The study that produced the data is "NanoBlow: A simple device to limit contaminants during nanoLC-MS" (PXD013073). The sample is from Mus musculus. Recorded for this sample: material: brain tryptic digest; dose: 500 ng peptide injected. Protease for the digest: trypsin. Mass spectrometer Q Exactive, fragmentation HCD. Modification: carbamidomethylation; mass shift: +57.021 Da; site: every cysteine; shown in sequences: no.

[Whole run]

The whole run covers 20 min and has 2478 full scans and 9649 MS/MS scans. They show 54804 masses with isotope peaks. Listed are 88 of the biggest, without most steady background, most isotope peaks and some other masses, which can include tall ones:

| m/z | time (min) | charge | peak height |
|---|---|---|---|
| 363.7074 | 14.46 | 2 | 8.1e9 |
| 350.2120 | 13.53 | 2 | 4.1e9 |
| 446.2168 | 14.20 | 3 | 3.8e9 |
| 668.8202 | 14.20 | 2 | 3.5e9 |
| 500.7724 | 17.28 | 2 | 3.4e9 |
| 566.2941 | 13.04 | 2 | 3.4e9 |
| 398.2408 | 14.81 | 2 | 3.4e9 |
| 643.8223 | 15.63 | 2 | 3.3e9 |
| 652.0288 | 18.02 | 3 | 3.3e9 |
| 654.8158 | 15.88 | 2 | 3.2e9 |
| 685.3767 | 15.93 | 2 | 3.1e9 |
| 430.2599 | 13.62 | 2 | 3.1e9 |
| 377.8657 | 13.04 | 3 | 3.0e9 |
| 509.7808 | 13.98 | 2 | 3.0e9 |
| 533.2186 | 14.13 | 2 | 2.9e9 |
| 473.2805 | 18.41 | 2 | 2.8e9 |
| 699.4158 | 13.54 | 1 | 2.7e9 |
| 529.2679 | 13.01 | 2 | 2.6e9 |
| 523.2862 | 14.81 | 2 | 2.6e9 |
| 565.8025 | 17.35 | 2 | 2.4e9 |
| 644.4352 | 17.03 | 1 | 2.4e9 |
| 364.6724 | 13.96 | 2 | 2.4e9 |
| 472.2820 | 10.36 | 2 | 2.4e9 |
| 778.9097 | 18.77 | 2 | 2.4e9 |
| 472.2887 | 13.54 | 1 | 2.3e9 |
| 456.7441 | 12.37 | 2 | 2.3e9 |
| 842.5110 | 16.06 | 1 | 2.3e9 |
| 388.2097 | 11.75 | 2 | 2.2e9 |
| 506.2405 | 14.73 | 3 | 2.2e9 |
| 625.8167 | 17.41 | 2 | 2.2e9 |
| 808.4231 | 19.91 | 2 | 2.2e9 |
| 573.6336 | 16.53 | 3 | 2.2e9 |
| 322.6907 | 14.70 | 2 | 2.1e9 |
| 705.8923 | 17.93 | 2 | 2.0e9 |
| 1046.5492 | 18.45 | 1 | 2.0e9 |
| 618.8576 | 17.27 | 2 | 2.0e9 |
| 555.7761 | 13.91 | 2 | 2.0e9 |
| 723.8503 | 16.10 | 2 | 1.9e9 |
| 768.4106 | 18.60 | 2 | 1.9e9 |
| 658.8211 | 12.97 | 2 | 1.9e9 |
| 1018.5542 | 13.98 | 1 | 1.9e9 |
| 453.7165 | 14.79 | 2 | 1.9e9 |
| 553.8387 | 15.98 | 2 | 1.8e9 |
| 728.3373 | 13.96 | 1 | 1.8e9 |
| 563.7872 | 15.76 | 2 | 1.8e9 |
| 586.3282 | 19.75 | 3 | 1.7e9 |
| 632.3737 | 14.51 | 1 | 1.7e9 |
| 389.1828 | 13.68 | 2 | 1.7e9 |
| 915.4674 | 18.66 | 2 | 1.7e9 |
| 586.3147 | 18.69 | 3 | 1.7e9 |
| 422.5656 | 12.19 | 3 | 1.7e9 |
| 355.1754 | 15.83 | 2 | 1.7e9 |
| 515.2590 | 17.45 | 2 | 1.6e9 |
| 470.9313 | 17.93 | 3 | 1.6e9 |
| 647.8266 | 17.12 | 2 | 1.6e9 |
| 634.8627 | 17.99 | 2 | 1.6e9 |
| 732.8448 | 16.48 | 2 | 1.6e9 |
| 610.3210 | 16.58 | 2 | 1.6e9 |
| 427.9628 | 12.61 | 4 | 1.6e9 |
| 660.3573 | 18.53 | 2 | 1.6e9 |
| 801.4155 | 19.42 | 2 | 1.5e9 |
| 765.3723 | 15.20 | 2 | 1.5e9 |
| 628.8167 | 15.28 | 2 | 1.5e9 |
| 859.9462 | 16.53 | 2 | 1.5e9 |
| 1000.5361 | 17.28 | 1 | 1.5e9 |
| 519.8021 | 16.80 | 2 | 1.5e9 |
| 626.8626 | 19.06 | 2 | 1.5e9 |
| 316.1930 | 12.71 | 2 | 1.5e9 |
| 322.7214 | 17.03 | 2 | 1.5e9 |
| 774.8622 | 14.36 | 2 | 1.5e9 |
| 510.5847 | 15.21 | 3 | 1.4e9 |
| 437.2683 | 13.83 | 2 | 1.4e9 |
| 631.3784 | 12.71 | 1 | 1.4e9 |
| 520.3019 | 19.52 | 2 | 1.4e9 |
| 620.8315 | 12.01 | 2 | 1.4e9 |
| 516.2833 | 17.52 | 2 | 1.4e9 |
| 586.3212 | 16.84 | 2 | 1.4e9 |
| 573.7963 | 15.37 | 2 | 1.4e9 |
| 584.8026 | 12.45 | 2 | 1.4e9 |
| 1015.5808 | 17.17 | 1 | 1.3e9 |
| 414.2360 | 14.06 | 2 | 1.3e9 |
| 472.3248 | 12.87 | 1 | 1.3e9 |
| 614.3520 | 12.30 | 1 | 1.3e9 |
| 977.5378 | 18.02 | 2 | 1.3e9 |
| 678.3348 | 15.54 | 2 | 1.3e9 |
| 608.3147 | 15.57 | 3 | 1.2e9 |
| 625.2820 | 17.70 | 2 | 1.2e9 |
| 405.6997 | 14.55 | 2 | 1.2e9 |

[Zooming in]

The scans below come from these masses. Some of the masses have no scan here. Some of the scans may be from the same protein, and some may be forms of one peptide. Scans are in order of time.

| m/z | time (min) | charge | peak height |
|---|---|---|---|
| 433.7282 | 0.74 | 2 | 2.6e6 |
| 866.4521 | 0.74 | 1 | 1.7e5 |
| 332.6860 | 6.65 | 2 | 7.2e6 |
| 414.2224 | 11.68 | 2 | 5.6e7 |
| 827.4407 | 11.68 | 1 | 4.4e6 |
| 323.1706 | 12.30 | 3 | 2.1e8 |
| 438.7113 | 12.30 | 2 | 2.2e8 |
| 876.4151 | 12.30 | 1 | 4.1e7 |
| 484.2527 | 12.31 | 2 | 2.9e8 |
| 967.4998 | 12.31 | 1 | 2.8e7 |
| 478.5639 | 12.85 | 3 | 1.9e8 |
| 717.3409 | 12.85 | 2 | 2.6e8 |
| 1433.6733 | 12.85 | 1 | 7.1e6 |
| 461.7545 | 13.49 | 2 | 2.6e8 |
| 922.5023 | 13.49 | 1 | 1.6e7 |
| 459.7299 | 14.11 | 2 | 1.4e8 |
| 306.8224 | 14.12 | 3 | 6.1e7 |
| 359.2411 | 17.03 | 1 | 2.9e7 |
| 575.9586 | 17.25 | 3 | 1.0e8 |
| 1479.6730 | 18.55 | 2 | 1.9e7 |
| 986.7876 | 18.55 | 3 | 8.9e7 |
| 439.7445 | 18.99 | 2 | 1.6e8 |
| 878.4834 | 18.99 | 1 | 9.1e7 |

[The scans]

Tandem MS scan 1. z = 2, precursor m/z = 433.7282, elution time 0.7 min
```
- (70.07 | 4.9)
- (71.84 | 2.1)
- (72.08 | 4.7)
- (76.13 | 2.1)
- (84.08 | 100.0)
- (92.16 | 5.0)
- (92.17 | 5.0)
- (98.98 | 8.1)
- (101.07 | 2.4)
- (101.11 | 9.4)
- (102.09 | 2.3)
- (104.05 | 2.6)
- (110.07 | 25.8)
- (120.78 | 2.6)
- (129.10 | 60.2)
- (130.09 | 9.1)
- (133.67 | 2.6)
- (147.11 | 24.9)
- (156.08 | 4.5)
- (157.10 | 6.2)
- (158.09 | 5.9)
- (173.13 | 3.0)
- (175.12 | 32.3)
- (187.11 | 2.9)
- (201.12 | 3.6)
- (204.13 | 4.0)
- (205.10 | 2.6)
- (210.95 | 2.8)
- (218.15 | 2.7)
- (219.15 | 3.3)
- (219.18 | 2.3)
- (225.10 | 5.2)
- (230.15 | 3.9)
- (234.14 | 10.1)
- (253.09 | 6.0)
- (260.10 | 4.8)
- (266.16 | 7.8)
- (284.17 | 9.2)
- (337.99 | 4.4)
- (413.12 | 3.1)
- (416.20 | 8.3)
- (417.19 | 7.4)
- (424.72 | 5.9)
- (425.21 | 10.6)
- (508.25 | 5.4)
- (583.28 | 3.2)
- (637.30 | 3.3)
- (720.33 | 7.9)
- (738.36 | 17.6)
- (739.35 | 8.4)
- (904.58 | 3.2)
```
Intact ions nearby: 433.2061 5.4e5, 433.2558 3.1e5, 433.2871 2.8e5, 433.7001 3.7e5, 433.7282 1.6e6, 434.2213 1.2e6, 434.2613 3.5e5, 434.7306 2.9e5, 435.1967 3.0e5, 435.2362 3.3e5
Proposed sequence: KTESHHK (confidence 0.99)
Explained peaks:
84.08: imm. K-NH3
101.11: a1
110.07: imm. H
129.10: y1-H2O
130.09: y1-NH3
147.11: y1
230.15: b2
266.16: y2-H2O
284.17: y2
424.72: p-H2O²⁺
425.21: p-NH3²⁺
508.25: y4
583.28: b5
637.30: y5
720.33: b6
738.36: y6

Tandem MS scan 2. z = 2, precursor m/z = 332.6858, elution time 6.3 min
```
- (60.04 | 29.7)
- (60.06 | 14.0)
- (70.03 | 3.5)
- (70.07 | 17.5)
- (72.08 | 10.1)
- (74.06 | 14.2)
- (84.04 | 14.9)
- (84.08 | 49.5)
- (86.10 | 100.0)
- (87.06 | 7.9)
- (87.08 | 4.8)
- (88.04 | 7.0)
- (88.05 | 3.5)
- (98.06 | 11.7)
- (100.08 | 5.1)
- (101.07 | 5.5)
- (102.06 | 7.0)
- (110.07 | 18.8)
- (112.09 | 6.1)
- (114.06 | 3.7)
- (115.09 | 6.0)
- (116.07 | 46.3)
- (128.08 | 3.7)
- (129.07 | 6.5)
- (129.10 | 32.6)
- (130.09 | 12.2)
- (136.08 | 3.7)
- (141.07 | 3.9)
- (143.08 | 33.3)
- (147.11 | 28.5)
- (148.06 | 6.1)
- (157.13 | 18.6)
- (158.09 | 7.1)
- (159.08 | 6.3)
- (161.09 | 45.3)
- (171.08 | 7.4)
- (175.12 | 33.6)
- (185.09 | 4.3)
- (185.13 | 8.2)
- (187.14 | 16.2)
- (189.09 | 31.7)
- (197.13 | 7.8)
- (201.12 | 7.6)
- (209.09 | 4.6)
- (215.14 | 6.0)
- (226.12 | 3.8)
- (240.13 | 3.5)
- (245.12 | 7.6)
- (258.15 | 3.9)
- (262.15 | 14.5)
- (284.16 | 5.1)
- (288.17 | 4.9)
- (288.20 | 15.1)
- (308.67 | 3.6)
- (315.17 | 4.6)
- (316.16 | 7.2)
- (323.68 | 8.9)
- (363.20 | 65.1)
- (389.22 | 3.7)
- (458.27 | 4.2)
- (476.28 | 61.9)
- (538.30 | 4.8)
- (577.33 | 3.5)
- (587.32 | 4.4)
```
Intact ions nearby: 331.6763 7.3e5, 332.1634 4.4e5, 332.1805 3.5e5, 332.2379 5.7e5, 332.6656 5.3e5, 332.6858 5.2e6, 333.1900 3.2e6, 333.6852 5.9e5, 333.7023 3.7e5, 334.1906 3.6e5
Proposed sequence: unidentified

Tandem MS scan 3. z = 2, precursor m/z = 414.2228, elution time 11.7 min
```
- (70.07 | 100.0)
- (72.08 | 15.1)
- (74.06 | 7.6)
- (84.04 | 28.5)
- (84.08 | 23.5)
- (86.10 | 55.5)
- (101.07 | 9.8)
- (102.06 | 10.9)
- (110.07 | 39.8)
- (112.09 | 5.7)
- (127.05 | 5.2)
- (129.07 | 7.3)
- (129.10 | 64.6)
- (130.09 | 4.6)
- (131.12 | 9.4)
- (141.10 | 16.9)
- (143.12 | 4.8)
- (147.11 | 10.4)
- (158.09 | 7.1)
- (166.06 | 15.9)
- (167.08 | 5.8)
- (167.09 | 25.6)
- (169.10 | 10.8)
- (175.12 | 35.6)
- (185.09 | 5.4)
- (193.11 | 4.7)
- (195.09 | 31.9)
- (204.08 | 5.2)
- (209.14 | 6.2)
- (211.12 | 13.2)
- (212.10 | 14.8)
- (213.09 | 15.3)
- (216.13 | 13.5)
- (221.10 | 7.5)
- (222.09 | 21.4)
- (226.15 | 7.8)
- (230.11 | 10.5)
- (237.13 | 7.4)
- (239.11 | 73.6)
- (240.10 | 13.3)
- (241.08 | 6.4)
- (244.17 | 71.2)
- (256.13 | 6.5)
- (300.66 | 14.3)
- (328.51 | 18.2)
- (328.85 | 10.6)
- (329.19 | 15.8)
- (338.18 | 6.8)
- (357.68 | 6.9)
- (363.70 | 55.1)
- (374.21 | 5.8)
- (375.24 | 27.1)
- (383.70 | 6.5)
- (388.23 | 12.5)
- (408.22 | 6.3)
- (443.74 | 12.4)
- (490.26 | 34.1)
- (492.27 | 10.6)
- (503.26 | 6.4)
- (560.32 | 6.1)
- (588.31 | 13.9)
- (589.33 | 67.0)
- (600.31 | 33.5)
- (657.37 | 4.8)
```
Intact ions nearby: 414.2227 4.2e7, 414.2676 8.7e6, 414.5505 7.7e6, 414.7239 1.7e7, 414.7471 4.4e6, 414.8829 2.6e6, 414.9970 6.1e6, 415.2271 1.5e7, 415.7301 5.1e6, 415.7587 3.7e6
Proposed sequence: THVDSLR (confidence 0.99)
Explained peaks:
72.08: imm. V
74.06: a1
86.10: imm. L/I
110.07: imm. H
112.09: imm. R-NH3
158.09: y1-NH3
175.12: y1
211.12: a2
221.10: b2-H2O
239.11: b2
338.18: b3
363.70: y6²⁺
375.24: y3
490.26: y4
589.33: y5

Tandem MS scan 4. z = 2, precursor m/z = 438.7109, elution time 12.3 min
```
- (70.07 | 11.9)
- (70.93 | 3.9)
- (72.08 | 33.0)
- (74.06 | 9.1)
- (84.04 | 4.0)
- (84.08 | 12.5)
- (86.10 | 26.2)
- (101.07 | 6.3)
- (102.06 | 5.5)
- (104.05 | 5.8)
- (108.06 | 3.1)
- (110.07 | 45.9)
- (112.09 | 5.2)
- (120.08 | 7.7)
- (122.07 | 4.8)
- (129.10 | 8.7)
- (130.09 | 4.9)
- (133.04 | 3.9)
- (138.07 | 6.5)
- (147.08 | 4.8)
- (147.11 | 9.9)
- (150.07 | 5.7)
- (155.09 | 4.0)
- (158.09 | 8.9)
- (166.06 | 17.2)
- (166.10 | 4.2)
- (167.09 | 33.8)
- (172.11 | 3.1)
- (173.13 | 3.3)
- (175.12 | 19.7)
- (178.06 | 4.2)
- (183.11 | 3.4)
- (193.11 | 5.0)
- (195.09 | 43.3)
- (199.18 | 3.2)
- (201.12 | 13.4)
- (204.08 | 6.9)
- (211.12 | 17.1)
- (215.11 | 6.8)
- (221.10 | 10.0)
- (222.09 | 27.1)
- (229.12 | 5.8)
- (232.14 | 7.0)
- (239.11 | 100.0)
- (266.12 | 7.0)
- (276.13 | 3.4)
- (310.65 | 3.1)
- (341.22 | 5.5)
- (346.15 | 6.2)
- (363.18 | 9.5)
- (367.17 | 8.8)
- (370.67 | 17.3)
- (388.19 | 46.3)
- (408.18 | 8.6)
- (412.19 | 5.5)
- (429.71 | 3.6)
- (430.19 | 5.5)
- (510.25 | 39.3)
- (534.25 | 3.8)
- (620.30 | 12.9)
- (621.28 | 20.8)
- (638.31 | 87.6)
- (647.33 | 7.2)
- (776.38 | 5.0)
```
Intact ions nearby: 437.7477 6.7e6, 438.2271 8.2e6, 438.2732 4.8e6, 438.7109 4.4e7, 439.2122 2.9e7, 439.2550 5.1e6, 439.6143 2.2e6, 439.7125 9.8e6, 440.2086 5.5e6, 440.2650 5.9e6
Proposed sequence: THQFMGR (confidence 0.99)
Explained peaks:
74.06: a1
84.04: imm. Q-NH3
101.07: imm. Q
104.05: imm. M
110.07: imm. H
112.09: imm. R-NH3
120.08: imm. F
158.09: y1-NH3
175.12: y1
211.12: a2
215.11: y2-NH3
221.10: b2-H2O
232.14: y2
239.11: b2
266.12: HQ internal
276.13: QF internal
346.15: y3-NH3
363.18: y3
367.17: b3
388.19: y6²⁺
429.71: p-H2O²⁺
510.25: y4
621.28: y5-NH3
638.31: y5

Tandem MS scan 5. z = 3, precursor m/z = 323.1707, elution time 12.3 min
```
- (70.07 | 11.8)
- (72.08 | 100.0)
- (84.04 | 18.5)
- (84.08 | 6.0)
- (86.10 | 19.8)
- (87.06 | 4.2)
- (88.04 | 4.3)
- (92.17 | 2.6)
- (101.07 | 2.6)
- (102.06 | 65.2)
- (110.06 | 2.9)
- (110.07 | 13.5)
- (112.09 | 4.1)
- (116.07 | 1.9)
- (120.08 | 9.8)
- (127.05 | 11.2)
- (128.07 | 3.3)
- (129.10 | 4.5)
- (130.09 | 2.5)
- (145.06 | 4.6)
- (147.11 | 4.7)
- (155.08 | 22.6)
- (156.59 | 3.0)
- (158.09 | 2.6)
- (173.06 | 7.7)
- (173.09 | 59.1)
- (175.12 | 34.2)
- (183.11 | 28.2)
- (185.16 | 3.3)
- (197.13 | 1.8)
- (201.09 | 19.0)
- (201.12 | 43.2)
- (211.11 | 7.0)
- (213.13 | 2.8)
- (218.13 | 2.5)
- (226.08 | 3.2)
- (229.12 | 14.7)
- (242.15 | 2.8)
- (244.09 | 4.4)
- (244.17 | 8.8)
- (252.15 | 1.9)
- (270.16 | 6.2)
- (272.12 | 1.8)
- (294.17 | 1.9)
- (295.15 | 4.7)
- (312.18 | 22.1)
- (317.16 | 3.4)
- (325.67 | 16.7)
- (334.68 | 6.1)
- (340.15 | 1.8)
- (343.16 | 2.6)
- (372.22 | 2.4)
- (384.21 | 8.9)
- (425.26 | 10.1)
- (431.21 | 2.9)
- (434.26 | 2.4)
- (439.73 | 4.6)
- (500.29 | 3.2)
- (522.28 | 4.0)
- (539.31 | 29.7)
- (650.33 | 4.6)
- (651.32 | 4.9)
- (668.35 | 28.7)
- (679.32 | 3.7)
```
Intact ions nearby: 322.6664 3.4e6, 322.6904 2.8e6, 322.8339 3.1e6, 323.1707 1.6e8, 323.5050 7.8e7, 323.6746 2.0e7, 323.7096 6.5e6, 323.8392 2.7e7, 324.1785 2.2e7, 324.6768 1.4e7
Proposed sequence: AEVENLHR (confidence 0.99)
Explained peaks:
72.08: imm. V
84.04: imm. E-H2O
86.10: imm. L/I
87.06: imm. N
102.06: imm. E
110.07: imm. H
112.09: imm. R-NH3
156.59: y2²⁺
158.09: y1-NH3
173.09: a2
175.12: y1
201.09: b2
201.12: EV-CO internal
211.11: EV-H2O internal
213.13: y3²⁺
226.08: EN-H2O internal
229.12: EV internal
244.09: EN internal
270.16: y4²⁺
294.17: y2-H2O
295.15: y2-NH3
312.18: y2
325.67: y5-H2O²⁺
334.68: y5²⁺
343.16: VEN internal
384.21: y6²⁺
425.26: y3
439.73: y7-H2O²⁺
522.28: y4-NH3
539.31: y4
650.33: y5-H2O
651.32: y5-NH3
668.35: y5

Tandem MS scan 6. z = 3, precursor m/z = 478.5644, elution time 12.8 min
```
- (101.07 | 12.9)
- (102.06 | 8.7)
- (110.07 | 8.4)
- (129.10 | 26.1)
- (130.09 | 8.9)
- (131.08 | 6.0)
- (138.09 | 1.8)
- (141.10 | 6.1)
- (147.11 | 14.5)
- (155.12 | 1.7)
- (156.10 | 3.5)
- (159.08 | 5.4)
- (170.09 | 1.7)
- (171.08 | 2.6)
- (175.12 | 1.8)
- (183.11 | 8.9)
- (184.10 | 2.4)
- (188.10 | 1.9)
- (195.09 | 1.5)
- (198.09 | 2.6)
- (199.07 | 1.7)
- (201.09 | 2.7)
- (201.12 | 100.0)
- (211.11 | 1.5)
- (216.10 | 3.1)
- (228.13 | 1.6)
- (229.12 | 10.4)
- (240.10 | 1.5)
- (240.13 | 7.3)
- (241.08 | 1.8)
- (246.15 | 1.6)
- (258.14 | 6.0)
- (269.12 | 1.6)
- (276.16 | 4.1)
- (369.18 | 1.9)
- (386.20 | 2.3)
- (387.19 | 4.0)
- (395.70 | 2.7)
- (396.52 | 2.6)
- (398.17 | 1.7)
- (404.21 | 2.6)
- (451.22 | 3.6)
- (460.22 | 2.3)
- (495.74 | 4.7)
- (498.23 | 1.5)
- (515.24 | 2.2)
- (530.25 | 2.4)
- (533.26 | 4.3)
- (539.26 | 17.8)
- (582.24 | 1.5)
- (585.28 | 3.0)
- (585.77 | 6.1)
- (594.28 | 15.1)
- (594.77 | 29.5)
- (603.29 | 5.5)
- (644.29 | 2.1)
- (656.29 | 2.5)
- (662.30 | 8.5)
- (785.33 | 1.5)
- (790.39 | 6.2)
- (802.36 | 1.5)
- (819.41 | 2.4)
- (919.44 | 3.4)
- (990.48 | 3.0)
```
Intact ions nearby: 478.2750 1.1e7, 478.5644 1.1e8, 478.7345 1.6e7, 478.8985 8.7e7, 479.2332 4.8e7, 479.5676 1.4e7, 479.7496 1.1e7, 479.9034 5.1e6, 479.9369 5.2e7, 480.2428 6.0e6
Proposed sequence: DLQSAEKEEQEK (confidence 0.99)
Explained peaks:
101.07: imm. Q
102.06: imm. E
129.10: y1-H2O
130.09: y1-NH3
131.08: SA-CO internal
147.11: y1
159.08: SA internal
188.10: QS-CO internal
198.09: QS-H2O internal
201.09: AE internal
201.12: a2
211.11: b2-H2O
216.10: QS internal
229.12: b2
258.14: y2-H2O
276.16: y2
386.20: y3-H2O
387.19: y3-NH3
395.70: y6²⁺
404.21: y3
451.22: b8²⁺
460.22: y7²⁺
495.74: y8²⁺
515.24: b5
533.26: y4
539.26: y9²⁺
594.28: y10-H2O²⁺
594.77: y10-NH3²⁺
603.29: y10²⁺
644.29: b6
662.30: y5
790.39: y6
919.44: y7
990.48: y8

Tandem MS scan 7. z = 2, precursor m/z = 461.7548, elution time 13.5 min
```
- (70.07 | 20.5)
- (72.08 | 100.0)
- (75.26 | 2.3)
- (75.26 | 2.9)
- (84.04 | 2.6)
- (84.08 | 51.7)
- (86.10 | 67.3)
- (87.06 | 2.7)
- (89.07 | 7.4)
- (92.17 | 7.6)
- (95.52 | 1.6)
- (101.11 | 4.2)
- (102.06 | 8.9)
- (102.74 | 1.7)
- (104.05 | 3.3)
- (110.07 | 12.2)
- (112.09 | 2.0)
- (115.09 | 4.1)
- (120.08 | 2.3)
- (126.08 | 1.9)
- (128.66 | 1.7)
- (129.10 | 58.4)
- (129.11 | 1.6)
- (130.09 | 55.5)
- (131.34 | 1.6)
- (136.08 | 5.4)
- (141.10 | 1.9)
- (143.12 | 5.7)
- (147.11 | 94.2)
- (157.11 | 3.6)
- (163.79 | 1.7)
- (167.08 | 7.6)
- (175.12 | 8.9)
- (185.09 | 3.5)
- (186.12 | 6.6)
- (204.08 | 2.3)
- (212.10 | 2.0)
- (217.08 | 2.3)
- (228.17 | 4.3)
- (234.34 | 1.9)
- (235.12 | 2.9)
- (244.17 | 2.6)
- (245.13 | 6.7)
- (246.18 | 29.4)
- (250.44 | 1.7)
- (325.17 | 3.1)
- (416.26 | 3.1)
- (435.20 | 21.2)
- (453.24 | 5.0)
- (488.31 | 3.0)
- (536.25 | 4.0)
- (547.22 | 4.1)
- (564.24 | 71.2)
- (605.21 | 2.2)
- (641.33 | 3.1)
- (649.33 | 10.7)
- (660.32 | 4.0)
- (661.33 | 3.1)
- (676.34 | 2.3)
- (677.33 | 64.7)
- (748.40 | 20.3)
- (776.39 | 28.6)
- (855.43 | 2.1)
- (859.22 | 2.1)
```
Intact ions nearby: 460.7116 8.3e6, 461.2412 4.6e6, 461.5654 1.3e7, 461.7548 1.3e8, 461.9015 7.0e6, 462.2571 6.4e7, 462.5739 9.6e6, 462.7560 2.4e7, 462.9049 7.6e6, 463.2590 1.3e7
Proposed sequence: RYDEIVK (confidence 0.90)
Explained peaks:
72.08: imm. V
84.04: imm. E-H2O
84.08: imm. K-NH3
86.10: imm. L/I
101.11: imm. K
102.06: imm. E
112.09: imm. R-NH3
129.10: y1-H2O
130.09: y1-NH3
136.08: imm. Y
147.11: y1
228.17: y2-H2O
246.18: y2
435.20: b3
453.24: p-NH3²⁺
488.31: y4
536.25: a4
547.22: b4-NH3
564.24: b4
649.33: a5
677.33: b5
748.40: a6
776.39: b6

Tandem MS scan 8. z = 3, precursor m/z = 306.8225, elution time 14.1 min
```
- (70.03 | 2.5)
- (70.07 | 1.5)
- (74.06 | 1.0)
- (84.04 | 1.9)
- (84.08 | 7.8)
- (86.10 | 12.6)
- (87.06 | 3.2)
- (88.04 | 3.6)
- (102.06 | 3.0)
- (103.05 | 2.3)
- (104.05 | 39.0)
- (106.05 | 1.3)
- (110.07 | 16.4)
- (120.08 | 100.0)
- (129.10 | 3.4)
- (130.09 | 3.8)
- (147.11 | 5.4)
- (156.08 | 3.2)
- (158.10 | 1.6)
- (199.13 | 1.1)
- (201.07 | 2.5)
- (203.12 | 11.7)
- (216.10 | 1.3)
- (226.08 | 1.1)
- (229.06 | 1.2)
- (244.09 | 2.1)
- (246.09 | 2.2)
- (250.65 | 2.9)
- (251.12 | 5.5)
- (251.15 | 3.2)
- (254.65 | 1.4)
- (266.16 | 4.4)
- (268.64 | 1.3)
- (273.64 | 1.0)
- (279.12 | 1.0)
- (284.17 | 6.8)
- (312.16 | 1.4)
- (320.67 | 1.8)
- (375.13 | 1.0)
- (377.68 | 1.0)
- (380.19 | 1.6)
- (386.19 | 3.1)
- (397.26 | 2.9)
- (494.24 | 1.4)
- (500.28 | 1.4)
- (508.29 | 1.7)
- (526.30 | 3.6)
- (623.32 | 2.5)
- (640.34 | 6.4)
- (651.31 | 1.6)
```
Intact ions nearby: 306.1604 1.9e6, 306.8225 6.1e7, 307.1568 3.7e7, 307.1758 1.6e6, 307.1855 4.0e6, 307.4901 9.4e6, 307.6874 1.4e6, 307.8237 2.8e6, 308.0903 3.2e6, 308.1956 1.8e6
Proposed sequence: FMNELHK (confidence 0.99)
Explained peaks:
74.06: y1²⁺
84.04: imm. E-H2O
84.08: imm. K-NH3
86.10: imm. L/I
87.06: imm. N
102.06: imm. E
104.05: imm. M
110.07: imm. H
120.08: imm. F
129.10: y1-H2O
130.09: y1-NH3
147.11: y1
199.13: y3²⁺
216.10: NE-CO internal
226.08: NE-H2O internal
244.09: NE internal
246.09: MN internal
251.12: a2
251.15: LH internal
254.65: y4-H2O²⁺
266.16: y2-H2O
279.12: b2
284.17: y2
312.16: y5-NH3²⁺
320.67: y5²⁺
375.13: MNE internal
377.68: y6-NH3²⁺
380.19: ELH internal
386.19: y6²⁺
397.26: y3
494.24: NELH internal
508.29: y4-H2O
526.30: y4
623.32: y5-NH3
640.34: y5

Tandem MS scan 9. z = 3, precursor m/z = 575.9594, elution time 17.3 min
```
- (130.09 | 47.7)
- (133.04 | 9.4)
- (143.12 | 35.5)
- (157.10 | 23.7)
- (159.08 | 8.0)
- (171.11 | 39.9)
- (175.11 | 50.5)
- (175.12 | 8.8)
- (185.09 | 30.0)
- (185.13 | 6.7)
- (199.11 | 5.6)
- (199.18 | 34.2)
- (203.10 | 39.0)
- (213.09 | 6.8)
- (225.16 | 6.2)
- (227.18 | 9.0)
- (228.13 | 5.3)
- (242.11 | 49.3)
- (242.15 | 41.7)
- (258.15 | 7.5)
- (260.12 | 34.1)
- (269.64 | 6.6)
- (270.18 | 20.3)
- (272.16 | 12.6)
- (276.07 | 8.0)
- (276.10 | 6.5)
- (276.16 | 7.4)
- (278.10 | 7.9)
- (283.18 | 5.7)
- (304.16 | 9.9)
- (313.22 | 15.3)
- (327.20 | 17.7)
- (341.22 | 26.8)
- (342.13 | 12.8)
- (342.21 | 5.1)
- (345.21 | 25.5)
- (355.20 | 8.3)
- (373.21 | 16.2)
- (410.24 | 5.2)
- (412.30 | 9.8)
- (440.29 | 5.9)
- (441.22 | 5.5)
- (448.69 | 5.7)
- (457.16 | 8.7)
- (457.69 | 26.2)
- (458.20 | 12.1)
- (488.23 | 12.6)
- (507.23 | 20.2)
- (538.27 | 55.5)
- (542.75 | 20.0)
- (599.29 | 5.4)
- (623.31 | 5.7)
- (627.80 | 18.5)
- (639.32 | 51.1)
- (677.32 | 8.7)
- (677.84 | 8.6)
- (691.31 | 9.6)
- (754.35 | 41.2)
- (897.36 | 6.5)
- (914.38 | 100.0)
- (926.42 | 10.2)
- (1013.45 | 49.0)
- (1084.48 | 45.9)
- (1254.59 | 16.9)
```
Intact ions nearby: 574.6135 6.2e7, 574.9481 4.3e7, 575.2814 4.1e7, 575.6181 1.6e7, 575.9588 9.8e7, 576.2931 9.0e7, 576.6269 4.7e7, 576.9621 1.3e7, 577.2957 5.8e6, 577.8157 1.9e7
Proposed sequence: TTGLVGLAVCDTPHER (confidence 0.99)
Explained peaks:
133.04: imm. C(cam)
143.12: GL-CO internal
157.10: VG internal
159.08: TG internal
171.11: GL internal
175.11: a2
175.12: y1
185.09: b2-H2O
185.13: LA internal
199.11: TP internal
203.10: b2
242.11: b3-H2O
242.15: GLA internal
260.12: b3
269.64: y4²⁺
270.18: GLV internal
272.16: TGL internal
276.07: CD internal
304.16: y2
327.20: GLVG internal
341.22: VGLA internal
345.21: a4
355.20: b4-H2O
373.21: b4
441.22: y3
448.69: y7-H2O²⁺
457.69: y7²⁺
507.23: y8²⁺
538.27: y4
542.75: y9²⁺
599.29: y10²⁺
627.80: y11²⁺
639.32: y5
754.35: y6
897.36: y7-NH3
914.38: y7
1013.45: y8
1084.48: y9
1254.59: y11

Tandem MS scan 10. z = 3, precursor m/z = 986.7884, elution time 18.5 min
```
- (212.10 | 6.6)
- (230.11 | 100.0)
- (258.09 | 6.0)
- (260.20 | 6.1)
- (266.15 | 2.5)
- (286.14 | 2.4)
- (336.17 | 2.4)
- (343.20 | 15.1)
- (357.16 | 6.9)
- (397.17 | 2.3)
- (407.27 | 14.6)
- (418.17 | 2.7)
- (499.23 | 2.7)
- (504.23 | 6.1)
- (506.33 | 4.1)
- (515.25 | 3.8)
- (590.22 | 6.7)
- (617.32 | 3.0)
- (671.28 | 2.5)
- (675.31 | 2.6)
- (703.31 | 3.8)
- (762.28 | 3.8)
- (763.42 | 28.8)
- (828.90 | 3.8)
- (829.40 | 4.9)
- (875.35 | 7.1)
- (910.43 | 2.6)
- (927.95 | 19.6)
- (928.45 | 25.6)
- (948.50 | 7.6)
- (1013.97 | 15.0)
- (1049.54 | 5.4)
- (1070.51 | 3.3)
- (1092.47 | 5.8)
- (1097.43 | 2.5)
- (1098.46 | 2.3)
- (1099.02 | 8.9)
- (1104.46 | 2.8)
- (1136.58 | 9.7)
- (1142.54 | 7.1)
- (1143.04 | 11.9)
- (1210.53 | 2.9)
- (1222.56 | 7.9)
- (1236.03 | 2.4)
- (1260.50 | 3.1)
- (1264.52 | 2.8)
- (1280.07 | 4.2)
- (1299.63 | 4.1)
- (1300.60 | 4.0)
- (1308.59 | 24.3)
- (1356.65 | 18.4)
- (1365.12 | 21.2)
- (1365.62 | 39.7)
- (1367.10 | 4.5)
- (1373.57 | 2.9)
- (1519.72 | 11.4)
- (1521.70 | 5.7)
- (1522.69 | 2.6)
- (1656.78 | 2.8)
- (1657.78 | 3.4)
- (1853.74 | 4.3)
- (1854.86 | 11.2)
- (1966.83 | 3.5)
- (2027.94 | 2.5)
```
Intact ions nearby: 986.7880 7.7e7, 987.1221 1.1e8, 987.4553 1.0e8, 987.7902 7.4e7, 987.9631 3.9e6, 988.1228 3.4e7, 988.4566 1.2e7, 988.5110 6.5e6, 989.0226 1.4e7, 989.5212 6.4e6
Proposed sequence: TQLGDCSGIGDPTHYGYSTGQPCVFIK (confidence 0.99)
Explained peaks:
212.10: b2-H2O
230.11: b2
258.09: PC internal
260.20: y2
286.14: LGD internal
336.17: PTH internal
343.20: b3
357.16: PCV internal
407.27: y3
418.17: CSGI internal
499.23: PTHY internal
504.23: PCVF internal
506.33: y4
515.25: b5
617.32: PCVFI internal
763.42: y6
828.90: y14²⁺
829.40: y14²⁺ 13C
927.95: y16²⁺
928.45: y16²⁺ 13C
948.50: y8
1013.97: y18²⁺
1049.54: y9
1070.51: y19²⁺
1098.46: b21²⁺
1099.02: y20²⁺
1104.46: b11
1136.58: y10
1142.54: y21²⁺
1143.04: y21²⁺ 13C
1222.56: y22²⁺
1280.07: y23²⁺
1299.63: y11
1308.59: y24²⁺
1356.65: y12
1365.12: y25²⁺
1365.62: y25²⁺ 13C
1519.72: y13
1656.78: y14
1657.78: y14 13C

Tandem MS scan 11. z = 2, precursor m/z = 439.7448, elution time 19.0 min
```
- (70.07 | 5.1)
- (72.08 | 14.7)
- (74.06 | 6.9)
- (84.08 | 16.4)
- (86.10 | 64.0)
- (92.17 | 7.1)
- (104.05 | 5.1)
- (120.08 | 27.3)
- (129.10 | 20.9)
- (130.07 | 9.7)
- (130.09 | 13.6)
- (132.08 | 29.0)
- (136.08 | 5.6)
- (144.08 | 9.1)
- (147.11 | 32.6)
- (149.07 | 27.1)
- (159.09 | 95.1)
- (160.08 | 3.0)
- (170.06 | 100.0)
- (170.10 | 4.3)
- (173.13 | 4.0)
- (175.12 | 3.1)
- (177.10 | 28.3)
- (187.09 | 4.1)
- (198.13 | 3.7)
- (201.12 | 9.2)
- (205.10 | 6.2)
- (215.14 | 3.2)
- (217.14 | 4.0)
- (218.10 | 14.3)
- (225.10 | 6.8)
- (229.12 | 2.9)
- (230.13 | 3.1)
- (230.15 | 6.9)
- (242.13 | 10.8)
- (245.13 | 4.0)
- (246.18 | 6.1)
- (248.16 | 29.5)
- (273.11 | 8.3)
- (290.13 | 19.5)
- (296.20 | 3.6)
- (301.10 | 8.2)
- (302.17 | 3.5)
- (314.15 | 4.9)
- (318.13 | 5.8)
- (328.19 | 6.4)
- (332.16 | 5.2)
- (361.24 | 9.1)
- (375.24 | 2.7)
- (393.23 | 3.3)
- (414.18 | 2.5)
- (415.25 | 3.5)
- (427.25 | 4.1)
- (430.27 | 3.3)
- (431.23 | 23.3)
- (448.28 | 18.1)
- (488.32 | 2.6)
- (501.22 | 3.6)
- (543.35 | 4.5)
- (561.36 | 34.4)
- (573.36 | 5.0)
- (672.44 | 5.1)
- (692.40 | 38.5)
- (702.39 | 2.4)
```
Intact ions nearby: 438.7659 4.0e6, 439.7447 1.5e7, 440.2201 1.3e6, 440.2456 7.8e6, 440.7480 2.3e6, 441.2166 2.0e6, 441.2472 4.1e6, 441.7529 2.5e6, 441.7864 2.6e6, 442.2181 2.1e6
Proposed sequence: WMLSLTK (confidence 0.99)
Explained peaks:
74.06: imm. T
84.08: imm. K-NH3
86.10: imm. L/I
104.05: imm. M
129.10: y1-H2O
130.09: y1-NH3
147.11: y1
159.09: imm. W
173.13: LS-CO internal
201.12: LS internal
215.14: LT internal
217.14: ML-CO internal
230.15: y2-H2O
245.13: ML internal
248.16: y2
290.13: a2
302.17: SLT internal
314.15: MLS-H2O internal
318.13: b2
332.16: MLS internal
361.24: y3
415.25: LSLT internal
430.27: y4-H2O
431.23: p-NH3²⁺
448.28: y4
543.35: y5-H2O
561.36: y5
692.40: y6

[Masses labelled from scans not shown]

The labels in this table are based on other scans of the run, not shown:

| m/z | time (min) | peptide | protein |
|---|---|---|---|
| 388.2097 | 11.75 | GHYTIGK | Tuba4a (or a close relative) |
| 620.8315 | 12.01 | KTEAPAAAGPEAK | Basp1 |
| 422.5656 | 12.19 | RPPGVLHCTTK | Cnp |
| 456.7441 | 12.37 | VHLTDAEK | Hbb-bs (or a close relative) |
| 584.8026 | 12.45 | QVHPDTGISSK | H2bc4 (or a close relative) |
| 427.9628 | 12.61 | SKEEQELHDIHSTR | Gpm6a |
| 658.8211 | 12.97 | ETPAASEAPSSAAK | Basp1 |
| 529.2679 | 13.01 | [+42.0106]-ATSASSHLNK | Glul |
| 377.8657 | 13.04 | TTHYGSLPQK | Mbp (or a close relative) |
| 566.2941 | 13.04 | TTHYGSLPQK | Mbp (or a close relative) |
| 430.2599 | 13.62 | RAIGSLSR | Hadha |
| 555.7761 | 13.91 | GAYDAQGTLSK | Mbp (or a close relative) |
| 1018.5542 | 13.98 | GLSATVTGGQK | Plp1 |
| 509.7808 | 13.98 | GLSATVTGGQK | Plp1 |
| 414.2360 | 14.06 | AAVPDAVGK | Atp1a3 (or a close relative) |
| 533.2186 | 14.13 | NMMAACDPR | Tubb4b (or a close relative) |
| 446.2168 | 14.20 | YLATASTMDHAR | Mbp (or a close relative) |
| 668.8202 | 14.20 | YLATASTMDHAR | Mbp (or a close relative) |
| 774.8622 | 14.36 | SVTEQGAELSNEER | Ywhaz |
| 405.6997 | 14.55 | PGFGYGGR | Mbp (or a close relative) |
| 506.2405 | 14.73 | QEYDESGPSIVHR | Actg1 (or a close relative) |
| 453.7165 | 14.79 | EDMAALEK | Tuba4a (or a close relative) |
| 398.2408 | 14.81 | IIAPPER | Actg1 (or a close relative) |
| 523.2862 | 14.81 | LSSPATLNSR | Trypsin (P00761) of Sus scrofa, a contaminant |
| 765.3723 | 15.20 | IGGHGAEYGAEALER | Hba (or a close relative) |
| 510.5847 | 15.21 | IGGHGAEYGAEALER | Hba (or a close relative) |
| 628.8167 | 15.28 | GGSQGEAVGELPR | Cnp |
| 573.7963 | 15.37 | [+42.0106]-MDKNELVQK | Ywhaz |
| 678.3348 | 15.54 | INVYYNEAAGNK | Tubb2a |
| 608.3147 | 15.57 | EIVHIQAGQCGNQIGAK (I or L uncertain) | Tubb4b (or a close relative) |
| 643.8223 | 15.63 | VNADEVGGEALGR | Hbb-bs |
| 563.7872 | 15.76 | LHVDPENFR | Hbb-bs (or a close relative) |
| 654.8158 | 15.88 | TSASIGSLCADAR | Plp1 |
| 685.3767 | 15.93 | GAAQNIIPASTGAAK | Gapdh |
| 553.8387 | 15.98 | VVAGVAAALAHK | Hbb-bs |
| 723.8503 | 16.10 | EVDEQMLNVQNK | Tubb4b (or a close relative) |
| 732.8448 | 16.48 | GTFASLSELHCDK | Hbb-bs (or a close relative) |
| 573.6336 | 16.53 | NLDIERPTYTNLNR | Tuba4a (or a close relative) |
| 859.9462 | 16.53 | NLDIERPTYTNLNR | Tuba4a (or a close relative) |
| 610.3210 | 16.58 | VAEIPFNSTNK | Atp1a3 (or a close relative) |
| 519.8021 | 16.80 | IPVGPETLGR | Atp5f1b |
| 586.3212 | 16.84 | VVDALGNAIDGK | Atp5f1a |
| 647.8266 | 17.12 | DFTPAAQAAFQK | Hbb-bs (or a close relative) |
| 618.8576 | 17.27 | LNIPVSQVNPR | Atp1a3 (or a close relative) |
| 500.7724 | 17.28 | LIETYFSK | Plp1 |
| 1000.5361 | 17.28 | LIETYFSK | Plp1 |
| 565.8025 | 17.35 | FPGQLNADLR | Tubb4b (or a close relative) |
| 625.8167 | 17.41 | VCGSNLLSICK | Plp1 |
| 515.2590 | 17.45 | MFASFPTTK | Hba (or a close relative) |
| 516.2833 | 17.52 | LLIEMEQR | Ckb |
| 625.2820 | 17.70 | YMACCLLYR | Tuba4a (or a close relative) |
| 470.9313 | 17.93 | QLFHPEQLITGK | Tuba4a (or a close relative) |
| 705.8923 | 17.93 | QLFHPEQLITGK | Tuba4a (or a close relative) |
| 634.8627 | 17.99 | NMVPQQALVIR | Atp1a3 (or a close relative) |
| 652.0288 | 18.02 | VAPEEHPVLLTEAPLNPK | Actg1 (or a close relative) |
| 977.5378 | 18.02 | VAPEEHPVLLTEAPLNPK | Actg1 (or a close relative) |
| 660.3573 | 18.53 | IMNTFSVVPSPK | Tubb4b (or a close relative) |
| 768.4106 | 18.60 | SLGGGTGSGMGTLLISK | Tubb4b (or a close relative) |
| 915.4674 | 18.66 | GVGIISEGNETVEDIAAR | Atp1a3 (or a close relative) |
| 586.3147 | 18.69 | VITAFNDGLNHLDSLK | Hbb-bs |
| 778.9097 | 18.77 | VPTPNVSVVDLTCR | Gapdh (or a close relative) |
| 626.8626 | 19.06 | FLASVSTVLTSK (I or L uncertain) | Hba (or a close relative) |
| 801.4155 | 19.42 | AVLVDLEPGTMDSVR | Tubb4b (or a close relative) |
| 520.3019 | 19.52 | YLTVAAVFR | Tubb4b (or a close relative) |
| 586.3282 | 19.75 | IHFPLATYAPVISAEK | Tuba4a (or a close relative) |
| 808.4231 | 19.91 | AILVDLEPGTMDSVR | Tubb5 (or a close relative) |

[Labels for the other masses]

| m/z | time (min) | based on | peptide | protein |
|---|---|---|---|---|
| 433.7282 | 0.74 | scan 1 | KTESHHK | H2ac4 (or a close relative) |
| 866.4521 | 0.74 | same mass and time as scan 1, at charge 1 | KTESHHK | H2ac4 (or a close relative) |
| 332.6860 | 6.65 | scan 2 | no label | - |
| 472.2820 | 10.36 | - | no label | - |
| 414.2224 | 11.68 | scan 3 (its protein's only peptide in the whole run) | THVDSLR | Apoa1 (rests on one peptide) |
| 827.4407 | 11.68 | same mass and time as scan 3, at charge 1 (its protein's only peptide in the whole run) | THVDSLR | Apoa1 (rests on one peptide) |
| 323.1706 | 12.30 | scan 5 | AEVENLHR | Mog |
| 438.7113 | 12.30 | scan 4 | THQFMGR | Atp1b2 |
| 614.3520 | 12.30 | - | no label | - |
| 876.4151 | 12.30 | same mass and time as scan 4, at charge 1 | THQFMGR | Atp1b2 |
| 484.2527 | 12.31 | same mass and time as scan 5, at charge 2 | AEVENLHR | Mog |
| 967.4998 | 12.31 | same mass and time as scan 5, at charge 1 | AEVENLHR | Mog |
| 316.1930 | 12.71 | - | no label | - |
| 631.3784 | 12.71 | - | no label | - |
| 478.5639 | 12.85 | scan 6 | DLQSAEKEEQEK | Syt1 |
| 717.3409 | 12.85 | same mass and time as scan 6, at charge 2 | DLQSAEKEEQEK | Syt1 |
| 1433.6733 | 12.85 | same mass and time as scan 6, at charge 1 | DLQSAEKEEQEK | Syt1 |
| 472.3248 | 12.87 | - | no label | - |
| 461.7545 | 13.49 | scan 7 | RYDEIVK | Eef1a2 |
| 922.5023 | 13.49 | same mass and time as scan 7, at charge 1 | RYDEIVK | Eef1a2 |
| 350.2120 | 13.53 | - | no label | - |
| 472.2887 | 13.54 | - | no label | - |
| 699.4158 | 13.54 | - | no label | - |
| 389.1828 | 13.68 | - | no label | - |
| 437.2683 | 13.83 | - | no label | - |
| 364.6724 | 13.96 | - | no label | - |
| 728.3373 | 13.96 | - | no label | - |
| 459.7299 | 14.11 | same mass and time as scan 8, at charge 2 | FMNELHK | Syt1 |
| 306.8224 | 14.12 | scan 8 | FMNELHK | Syt1 |
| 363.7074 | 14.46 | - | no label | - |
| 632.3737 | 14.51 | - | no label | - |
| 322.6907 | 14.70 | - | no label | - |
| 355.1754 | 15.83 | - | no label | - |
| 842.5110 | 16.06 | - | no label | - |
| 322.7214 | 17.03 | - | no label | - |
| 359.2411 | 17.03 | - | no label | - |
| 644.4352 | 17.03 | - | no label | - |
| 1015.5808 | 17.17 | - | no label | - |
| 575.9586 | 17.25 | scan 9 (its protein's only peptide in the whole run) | TTGLVGLAVCDTPHER | Ndufa5 (rests on one peptide) |
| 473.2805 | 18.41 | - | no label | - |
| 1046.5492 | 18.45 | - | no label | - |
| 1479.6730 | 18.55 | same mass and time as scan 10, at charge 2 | TQLGDCSGIGDPTHYGYSTGQPCVFIK | Atp1b2 |
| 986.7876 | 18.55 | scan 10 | TQLGDCSGIGDPTHYGYSTGQPCVFIK | Atp1b2 |
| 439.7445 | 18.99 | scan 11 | WMLSLTK | Cnp |
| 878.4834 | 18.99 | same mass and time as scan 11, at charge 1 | WMLSLTK | Cnp |

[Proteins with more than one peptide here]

- Scans 4 and 10: 2 peptides of Sodium/potassium-transporting ATPase subunit beta-2 (Atp1b2, P14231). These scans cover residues 26-32 and 155-181 of its 290 residues.
- Scans 6 and 8: 2 peptides of Synaptotagmin-1 (Syt1, P46096). These scans cover residues 46-52 and 261-272 of its 421 residues.